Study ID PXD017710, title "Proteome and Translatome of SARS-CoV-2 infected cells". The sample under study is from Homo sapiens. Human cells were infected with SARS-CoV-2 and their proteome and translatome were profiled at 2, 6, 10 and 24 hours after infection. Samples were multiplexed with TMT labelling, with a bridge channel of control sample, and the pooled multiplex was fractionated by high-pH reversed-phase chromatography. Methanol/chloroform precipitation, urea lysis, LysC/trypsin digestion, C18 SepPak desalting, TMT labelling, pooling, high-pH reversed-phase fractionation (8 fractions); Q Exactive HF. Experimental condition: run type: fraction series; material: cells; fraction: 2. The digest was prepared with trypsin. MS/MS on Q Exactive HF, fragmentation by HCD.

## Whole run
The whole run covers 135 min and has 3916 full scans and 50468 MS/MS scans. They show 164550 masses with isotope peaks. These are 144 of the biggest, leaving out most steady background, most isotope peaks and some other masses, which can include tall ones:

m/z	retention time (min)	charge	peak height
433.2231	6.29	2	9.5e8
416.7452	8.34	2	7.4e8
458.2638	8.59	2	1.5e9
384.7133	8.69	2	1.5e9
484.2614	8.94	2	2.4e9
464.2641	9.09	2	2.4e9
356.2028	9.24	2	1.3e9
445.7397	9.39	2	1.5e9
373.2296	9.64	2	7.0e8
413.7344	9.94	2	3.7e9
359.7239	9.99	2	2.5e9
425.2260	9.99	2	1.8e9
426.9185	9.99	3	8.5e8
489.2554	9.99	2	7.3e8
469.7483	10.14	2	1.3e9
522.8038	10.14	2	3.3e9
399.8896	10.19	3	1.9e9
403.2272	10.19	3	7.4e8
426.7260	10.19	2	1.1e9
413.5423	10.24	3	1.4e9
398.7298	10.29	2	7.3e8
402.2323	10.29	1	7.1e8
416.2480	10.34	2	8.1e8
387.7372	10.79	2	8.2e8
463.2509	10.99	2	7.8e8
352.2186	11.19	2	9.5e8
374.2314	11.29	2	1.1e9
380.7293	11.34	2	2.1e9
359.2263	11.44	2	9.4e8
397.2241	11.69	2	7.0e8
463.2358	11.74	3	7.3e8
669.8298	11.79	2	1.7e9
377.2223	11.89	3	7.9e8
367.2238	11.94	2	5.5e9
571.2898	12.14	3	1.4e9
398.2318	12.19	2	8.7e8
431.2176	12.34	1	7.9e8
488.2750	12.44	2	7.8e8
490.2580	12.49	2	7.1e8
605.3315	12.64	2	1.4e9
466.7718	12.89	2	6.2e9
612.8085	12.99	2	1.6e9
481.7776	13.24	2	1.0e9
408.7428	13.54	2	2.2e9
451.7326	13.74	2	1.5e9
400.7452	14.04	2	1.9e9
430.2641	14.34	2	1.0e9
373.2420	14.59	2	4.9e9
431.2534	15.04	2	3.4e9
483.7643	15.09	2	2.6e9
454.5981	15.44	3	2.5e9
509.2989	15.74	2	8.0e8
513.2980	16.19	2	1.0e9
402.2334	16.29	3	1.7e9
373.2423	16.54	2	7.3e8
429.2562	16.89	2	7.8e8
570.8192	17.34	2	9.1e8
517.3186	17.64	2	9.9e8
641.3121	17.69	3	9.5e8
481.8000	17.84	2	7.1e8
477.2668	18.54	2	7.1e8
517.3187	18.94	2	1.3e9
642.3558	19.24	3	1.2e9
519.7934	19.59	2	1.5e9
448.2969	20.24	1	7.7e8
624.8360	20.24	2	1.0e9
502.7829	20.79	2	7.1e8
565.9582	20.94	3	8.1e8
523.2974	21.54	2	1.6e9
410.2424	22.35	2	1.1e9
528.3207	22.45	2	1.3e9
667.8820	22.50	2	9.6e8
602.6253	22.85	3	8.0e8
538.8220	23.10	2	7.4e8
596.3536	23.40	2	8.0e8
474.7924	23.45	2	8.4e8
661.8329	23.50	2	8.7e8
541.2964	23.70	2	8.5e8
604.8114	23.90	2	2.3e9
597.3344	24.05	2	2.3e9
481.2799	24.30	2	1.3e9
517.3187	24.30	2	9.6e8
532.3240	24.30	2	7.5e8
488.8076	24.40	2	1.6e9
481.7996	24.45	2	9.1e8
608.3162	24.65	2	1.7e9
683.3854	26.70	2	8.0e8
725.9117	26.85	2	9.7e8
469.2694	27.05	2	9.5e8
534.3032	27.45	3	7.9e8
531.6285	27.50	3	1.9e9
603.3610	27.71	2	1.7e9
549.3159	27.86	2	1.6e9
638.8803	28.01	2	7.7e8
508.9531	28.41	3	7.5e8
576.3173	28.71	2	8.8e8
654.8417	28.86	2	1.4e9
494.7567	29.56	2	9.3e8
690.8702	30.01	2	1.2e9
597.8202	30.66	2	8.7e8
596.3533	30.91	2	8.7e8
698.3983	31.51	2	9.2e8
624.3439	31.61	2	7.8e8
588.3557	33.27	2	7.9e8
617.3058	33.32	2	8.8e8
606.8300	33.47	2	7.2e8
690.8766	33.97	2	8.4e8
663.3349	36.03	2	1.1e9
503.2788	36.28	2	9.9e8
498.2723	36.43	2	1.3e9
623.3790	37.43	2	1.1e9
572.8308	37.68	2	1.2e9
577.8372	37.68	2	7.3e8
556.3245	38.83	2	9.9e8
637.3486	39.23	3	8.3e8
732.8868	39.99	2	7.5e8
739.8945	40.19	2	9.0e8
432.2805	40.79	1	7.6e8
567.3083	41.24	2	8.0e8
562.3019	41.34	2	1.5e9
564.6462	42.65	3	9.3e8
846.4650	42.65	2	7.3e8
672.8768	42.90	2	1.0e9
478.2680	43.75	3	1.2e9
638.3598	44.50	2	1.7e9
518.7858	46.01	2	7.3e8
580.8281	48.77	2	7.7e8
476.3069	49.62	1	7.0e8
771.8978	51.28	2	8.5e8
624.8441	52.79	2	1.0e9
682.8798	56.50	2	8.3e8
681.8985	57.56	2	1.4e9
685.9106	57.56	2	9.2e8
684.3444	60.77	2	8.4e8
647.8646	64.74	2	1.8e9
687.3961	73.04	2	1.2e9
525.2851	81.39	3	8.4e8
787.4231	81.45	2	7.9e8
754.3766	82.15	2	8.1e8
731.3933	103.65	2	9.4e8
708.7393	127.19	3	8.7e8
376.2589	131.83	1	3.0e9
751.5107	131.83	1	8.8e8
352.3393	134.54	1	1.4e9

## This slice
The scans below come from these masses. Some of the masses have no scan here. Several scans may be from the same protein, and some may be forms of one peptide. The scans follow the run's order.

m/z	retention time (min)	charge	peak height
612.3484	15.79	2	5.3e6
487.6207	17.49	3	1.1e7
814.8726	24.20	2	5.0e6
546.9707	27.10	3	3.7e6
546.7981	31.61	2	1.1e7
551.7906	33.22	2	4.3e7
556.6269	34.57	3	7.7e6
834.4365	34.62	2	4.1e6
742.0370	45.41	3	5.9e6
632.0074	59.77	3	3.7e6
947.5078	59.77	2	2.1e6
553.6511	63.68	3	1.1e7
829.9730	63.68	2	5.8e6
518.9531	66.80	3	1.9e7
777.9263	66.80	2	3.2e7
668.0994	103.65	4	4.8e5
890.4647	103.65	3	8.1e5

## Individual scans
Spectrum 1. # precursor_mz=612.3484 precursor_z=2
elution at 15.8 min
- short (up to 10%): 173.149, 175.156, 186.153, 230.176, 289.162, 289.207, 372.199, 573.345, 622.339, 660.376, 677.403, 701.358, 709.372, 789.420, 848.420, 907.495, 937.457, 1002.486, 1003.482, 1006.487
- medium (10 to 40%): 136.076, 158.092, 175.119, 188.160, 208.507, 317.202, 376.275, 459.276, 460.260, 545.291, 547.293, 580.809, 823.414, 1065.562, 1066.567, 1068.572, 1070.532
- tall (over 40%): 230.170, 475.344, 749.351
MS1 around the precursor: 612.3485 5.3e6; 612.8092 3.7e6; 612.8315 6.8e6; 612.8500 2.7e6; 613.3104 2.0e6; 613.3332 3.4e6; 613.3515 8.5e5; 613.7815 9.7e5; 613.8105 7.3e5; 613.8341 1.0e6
Likeliest peptide: [+229.1629]-STESDVK[+229.1629]
Match confidence: secure
Fragment annotation: 230.170 [whole tag], 289.207 [a1], 317.202 [b1], 376.275 [y1], 475.344 [y2], 547.293 [b3], 573.345 [y3-NH3], 660.376 [y4-NH3], 677.403 [y4], 749.351 [b5], 789.420 [y5-NH3], 848.420 [b6], 907.495 [y6]

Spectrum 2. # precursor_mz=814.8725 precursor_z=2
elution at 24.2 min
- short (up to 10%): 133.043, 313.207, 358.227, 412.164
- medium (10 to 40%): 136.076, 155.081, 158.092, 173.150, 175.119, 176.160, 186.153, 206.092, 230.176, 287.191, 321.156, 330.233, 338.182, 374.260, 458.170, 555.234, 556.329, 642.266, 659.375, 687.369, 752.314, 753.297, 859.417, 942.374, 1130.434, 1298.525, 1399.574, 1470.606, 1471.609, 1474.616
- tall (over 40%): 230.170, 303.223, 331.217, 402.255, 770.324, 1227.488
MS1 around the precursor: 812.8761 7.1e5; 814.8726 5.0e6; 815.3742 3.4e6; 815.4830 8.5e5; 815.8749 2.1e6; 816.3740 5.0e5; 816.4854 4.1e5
Likeliest peptide: [+229.1629]-TAPGMGDQSGC[+57.0215]YR
Match confidence: secure
Fragment annotation: 133.043 [imm(C(cam))], 136.076 [imm(Y)], 155.081 [PG internal], 158.092 [y1-NH3], 175.119 [y1], 230.170 [whole tag], 303.223 [a1], 321.156 [y2-NH3], 331.217 [b1], 338.182 [y2], 374.260 [a2], 402.255 [b2], 458.170 [PGMGD internal], 555.234 [y4], 556.329 [b4], 642.266 [y5], 659.375 [a5], 687.369 [b5], 752.314 [y6-H2O], 753.297 [y6-NH3], 770.324 [y6], 859.417 [b7], 942.374 [y8], 1130.434 [y10], 1227.488 [y11], 1298.525 [y12]

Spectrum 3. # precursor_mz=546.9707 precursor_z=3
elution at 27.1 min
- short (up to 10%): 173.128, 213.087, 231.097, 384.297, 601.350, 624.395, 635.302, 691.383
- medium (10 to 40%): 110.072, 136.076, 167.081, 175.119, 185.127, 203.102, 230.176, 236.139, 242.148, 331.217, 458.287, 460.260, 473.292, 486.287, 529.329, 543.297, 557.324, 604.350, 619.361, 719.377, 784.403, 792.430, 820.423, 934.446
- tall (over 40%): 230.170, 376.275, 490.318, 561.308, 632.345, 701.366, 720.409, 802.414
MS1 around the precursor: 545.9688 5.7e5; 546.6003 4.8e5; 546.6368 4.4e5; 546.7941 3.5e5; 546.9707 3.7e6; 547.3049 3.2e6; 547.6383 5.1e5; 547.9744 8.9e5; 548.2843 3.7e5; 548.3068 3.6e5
Likeliest peptide: [+229.1629]-TETASTVTENK[+229.1629]
Match confidence: secure
Fragment annotation: 203.102 [ET-CO internal], 213.087 [ET-H2O internal], 230.170 [whole tag], 231.097 [ET internal], 331.217 [b1], 376.275 [y1], 460.260 [b2], 473.292 [y2-NH3], 490.318 [y2], 543.297 [b3-H2O], 561.308 [b3], 601.350 [y3-H2O], 604.350 [a4], 619.361 [y3], 632.345 [b4], 691.383 [a5], 701.366 [b5-H2O], 719.377 [b5], 720.409 [y4], 792.430 [a6], 802.414 [b6-H2O], 820.423 [b6]

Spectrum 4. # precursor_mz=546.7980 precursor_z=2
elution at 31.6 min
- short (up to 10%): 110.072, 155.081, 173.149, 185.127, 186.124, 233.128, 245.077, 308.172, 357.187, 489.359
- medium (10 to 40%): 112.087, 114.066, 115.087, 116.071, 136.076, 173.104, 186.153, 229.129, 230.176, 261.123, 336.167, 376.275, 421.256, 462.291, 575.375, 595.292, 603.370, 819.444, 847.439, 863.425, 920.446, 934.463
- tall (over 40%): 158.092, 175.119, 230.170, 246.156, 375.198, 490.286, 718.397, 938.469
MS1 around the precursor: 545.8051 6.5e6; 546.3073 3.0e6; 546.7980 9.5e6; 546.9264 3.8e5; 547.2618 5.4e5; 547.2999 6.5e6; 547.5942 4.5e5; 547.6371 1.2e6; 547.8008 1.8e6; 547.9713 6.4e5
Likeliest peptide: [+229.1629]-PYIDEAR
Match confidence: secure
Fragment annotation: 112.087 [imm(R-NH3)], 136.076 [imm(Y)], 158.092 [y1-NH3], 175.119 [y1], 229.129 [y2-NH3], 230.170 [whole tag], 245.077 [DE internal], 246.156 [y2], 357.187 [y3-H2O], 375.198 [y3], 462.291 [a2], 490.286 [b2], 575.375 [a3], 603.370 [b3], 718.397 [b4], 819.444 [a5], 847.439 [b5]

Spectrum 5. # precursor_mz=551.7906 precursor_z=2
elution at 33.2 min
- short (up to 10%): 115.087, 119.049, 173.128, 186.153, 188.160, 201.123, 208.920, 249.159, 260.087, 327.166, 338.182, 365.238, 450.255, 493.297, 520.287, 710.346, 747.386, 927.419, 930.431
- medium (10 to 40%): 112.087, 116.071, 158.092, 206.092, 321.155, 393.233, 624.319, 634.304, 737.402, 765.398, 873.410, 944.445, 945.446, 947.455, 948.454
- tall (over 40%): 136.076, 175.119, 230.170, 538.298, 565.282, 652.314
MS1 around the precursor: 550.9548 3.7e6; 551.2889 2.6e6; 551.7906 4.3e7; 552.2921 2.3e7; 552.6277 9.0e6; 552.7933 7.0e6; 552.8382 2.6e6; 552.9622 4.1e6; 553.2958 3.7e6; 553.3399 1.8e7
Likeliest peptide: [+229.1629]-YGDSLYR
Match confidence: secure
Fragment annotation: 112.087 [imm(R-NH3)], 136.076 [imm(Y)], 158.092 [y1-NH3], 173.128 [SL-CO internal], 175.119 [y1], 201.123 [SL internal], 230.170 [whole tag], 260.087 [GDS internal], 321.155 [y2-NH3], 327.166 [y5^2], 338.182 [y2], 365.238 [a1], 393.233 [b1], 450.255 [b2], 520.287 [y4-H2O], 538.298 [y4], 565.282 [b3], 624.319 [a4], 634.304 [b4-H2O], 652.314 [b4], 710.346 [y6], 737.402 [a5], 747.386 [b5-H2O], 765.398 [b5]

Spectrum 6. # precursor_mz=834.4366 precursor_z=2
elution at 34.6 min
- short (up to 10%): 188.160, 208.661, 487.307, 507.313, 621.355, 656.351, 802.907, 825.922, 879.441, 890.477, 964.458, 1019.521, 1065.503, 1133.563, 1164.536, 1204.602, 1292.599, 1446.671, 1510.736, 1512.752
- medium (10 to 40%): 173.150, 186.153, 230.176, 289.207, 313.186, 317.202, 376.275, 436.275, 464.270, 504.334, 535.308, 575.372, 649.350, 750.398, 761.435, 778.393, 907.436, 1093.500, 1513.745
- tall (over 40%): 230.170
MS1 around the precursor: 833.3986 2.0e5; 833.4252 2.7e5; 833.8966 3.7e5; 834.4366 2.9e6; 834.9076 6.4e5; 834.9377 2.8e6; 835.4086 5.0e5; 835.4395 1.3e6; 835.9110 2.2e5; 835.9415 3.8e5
Likeliest peptide: [+229.1629]-SFANEEGEAQK[+229.1629]
Match confidence: secure
Fragment annotation: 230.170 [whole tag], 289.207 [a1], 317.202 [b1], 376.275 [y1], 436.275 [a2], 464.270 [b2], 487.307 [y2-NH3], 504.334 [y2], 507.313 [a3], 535.308 [b3], 575.372 [y3], 621.355 [a4], 649.350 [b4], 750.398 [a5], 761.435 [y5], 778.393 [b5], 825.922 [precursor-NH3^2], 879.441 [a6], 890.477 [y6], 907.436 [b6], 964.458 [b7], 1019.521 [y7], 1065.503 [a8], 1093.500 [b8], 1133.563 [y8], 1164.536 [b9], 1204.602 [y9], 1292.599 [b10]

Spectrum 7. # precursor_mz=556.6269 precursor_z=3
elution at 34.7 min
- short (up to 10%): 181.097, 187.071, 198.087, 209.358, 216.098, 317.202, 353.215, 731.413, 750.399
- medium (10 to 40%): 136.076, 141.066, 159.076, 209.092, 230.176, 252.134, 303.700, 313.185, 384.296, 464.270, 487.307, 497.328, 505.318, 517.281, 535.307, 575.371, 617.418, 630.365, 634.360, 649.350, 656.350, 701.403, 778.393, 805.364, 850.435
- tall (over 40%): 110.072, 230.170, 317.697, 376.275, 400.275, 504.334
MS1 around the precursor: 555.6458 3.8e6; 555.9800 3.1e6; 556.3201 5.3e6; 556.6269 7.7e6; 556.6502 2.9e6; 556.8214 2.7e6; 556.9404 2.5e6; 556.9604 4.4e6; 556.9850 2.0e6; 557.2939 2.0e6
Same neutral mass as scan 6, at another charge and at about the same time. Shared peaks include scan 6's b1, b2, b3, b4, b5, y1, y2 and y3.
Likeliest peptide: [+229.1629]-SFANEEGEAQK[+229.1629]
Match confidence: secure
Fragment annotation: 230.170 [whole tag], 317.202 [b1], 376.275 [y1], 464.270 [b2], 487.307 [y2-NH3], 504.334 [y2], 535.307 [b3], 575.371 [y3], 649.350 [b4], 750.399 [a5], 778.393 [b5]

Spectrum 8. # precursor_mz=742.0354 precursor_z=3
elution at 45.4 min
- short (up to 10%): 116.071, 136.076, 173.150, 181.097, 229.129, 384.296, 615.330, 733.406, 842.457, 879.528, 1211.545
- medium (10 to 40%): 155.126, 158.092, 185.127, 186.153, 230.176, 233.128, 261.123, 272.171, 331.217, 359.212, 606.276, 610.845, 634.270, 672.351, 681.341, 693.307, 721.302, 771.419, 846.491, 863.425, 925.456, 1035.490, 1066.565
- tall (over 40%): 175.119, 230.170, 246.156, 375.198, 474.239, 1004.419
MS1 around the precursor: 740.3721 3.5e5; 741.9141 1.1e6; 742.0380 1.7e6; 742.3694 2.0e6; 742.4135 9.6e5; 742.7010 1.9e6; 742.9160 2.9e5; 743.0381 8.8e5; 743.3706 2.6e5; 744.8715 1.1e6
Against scan 4, this peptide measures about 1131.50 Da heavier. Recurring here: scan 4's y1, y2 and y3.
Likeliest peptide: [+229.1629]-EDC[+57.0215]SPADK[+229.1629]PYIDEAR
Match confidence: secure
Fragment annotation: 136.076 [imm(Y)], 158.092 [y1-NH3], 175.119 [y1], 229.129 [y2-NH3], 230.170 [whole tag], 233.128 [PY-CO internal], 246.156 [y2], 261.123 [PY internal], 331.217 [a1], 359.212 [b1], 375.198 [y3], 474.239 [b2], 606.276 [a3], 610.845 [y8^2], 634.270 [b3], 681.341 [b8^2], 693.307 [a4], 721.302 [b4], 733.406 [DK[+229.1629]PY internal], 863.425 [y7], 925.456 [b12^2], 1004.419 [b7]

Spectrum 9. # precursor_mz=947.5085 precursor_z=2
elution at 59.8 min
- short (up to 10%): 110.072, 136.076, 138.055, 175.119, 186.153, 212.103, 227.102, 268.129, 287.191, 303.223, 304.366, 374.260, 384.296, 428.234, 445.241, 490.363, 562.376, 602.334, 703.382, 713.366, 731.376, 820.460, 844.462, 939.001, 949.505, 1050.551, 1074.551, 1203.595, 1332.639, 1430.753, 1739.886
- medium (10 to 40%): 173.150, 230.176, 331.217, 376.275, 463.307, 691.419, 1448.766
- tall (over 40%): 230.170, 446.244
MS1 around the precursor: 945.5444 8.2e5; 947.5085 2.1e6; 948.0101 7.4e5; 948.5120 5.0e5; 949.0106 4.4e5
Likeliest peptide: [+229.1629]-TDPSTLTEEEVSK[+229.1629]
Match confidence: secure
Fragment annotation: 230.170 [whole tag], 303.223 [a1], 331.217 [b1], 376.275 [y1], 428.234 [b2-H2O], 446.244 [b2], 463.307 [y2], 562.376 [y3], 691.419 [y4], 703.382 [a5], 713.366 [b5-H2O], 731.376 [b5], 820.460 [y5], 844.462 [b6], 939.001 [precursor-NH3^2], 949.505 [y6], 1050.551 [y7], 1074.551 [b8], 1203.595 [b9], 1332.639 [b10], 1430.753 [y11-H2O], 1448.766 [y11]

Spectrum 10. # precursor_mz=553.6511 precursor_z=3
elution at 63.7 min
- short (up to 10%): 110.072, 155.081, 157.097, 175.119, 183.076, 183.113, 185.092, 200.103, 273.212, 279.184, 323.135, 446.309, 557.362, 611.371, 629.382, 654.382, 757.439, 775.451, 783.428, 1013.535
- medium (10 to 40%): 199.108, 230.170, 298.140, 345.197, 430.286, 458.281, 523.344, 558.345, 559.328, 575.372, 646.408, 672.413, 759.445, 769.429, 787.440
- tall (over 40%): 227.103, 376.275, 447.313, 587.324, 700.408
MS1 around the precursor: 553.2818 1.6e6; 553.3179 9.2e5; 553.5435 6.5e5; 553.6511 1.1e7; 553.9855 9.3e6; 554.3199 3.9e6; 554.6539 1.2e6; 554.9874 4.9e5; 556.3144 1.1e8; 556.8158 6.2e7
Likeliest peptide: [+229.1629]-DIELSPEAQAK[+229.1629]
Match confidence: secure
Fragment annotation: 157.097 [SP-CO internal], 185.092 [SP internal], 199.108 [PE-CO internal], 200.103 [AQ internal], 227.103 [PE internal], 230.170 [whole tag], 298.140 [PEA internal], 345.197 [b1], 376.275 [y1], 430.286 [a2], 447.313 [y2], 458.281 [b2], 557.362 [y3-H2O], 558.345 [y3-NH3], 559.328 [a3], 575.372 [y3], 587.324 [b3], 629.382 [y4-NH3], 646.408 [y4], 672.413 [a4], 700.408 [b4], 757.439 [y5-H2O], 759.445 [a5], 769.429 [b5-H2O], 775.451 [y5], 787.440 [b5], 1013.535 [b7]

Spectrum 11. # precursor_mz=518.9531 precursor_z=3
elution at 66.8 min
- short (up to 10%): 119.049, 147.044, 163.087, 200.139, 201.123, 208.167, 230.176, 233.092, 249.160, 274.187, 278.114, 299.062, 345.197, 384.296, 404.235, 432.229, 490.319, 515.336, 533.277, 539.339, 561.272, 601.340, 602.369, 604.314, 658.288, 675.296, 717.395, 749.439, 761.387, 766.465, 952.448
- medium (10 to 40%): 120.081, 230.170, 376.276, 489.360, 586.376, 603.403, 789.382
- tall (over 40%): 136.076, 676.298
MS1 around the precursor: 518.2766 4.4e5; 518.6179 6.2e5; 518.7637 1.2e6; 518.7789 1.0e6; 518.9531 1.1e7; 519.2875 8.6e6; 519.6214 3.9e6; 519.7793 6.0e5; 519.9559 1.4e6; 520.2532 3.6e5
Likeliest peptide: [+229.1629]-DSEDIYNLK[+229.1629]
Match confidence: secure
Fragment annotation: 136.076 [imm(Y)], 230.170 [whole tag], 278.114 [YN internal], 345.197 [b1], 376.276 [y1], 404.235 [a2], 432.229 [b2], 489.360 [y2], 533.277 [a3], 561.272 [b3], 586.376 [y3-NH3], 603.403 [y3], 658.288 [b4-H2O], 676.298 [b4], 749.439 [y4-NH3], 761.387 [a5], 766.465 [y4], 789.382 [b5], 952.448 [b6]

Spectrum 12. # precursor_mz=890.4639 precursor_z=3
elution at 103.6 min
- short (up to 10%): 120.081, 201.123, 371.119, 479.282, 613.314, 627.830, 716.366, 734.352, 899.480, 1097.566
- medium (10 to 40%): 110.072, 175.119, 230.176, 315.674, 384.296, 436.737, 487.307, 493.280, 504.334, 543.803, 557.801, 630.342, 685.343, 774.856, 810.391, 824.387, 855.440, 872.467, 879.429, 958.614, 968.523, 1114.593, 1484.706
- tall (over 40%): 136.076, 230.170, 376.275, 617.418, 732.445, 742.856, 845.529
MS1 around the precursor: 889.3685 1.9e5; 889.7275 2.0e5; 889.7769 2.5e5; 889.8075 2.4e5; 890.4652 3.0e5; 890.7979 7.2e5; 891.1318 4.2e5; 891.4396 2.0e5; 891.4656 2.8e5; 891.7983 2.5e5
Likeliest peptide: [+229.1629]-ERDLELEM[+15.9949]GDDYILDLQK[+229.1629]
Match confidence: secure
Fragment annotation: 136.076 [imm(Y)], 230.170 [whole tag], 315.674 [b3^2], 376.275 [y1], 436.737 [b5^2], 487.307 [y2-NH3], 493.280 [b6^2], 504.334 [y2], 557.801 [b7^2], 613.314 [b3-NH3], 617.418 [y3], 630.342 [b3], 732.445 [y4], 774.856 [b11^2], 845.529 [y5], 855.440 [b5-NH3], 872.467 [b5], 958.614 [y6], 968.523 [b6-NH3], 1097.566 [b7-NH3], 1114.593 [b7], 1484.706 [b11-CH4SO]

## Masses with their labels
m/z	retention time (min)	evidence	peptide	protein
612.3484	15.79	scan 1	[+229.1629]-STESDVK[+229.1629]	LAS1L
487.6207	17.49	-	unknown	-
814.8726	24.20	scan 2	[+229.1629]-TAPGMGDQSGC[+57.0215]YR	RBM4 (or a close relative)
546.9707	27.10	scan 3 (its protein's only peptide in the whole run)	[+229.1629]-TETASTVTENK[+229.1629]	SIRPA (rests on one peptide)
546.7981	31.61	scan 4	[+229.1629]-PYIDEAR	CMBL
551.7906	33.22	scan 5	[+229.1629]-YGDSLYR	GTPBP4
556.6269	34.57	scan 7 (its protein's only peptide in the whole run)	[+229.1629]-SFANEEGEAQK[+229.1629]	TAP1 (rests on one peptide)
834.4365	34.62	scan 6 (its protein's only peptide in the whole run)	[+229.1629]-SFANEEGEAQK[+229.1629]	TAP1 (rests on one peptide)
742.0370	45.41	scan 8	[+229.1629]-EDC[+57.0215]SPADK[+229.1629]PYIDEAR	CMBL
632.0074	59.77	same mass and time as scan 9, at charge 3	[+229.1629]-TDPSTLTEEEVSK[+229.1629]	MTHFD1L
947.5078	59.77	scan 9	[+229.1629]-TDPSTLTEEEVSK[+229.1629]	MTHFD1L
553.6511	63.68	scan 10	[+229.1629]-DIELSPEAQAK[+229.1629]	MTHFD1L
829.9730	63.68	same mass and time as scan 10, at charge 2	[+229.1629]-DIELSPEAQAK[+229.1629]	MTHFD1L
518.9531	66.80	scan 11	[+229.1629]-DSEDIYNLK[+229.1629]	CMBL
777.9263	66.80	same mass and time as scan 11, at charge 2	[+229.1629]-DSEDIYNLK[+229.1629]	CMBL
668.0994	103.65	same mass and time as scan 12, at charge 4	[+229.1629]-ERDLELEM[+15.9949]GDDYILDLQK[+229.1629]	GTPBP4
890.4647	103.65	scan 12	[+229.1629]-ERDLELEM[+15.9949]GDDYILDLQK[+229.1629]	GTPBP4

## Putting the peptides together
- Scans 4, 8 and 11: 3 peptides of Carboxymethylenebutenolidase homolog (CMBL, Q96DG6). These scans cover residues 160-168 and 220-234 of its 245 residues.
- Scans 5 and 12: 2 peptides of GTP-binding protein 4 (GTPBP4, Q9BZE4). These scans cover residues 119-125 and 398-415 of its 634 residues.
- Scans 9 and 10: 2 peptides of Monofunctional C1-tetrahydrofolate synthase, mitochondrial (MTHFD1L, Q6UB35). These scans cover residues 548-560 and 881-891 of its 978 residues.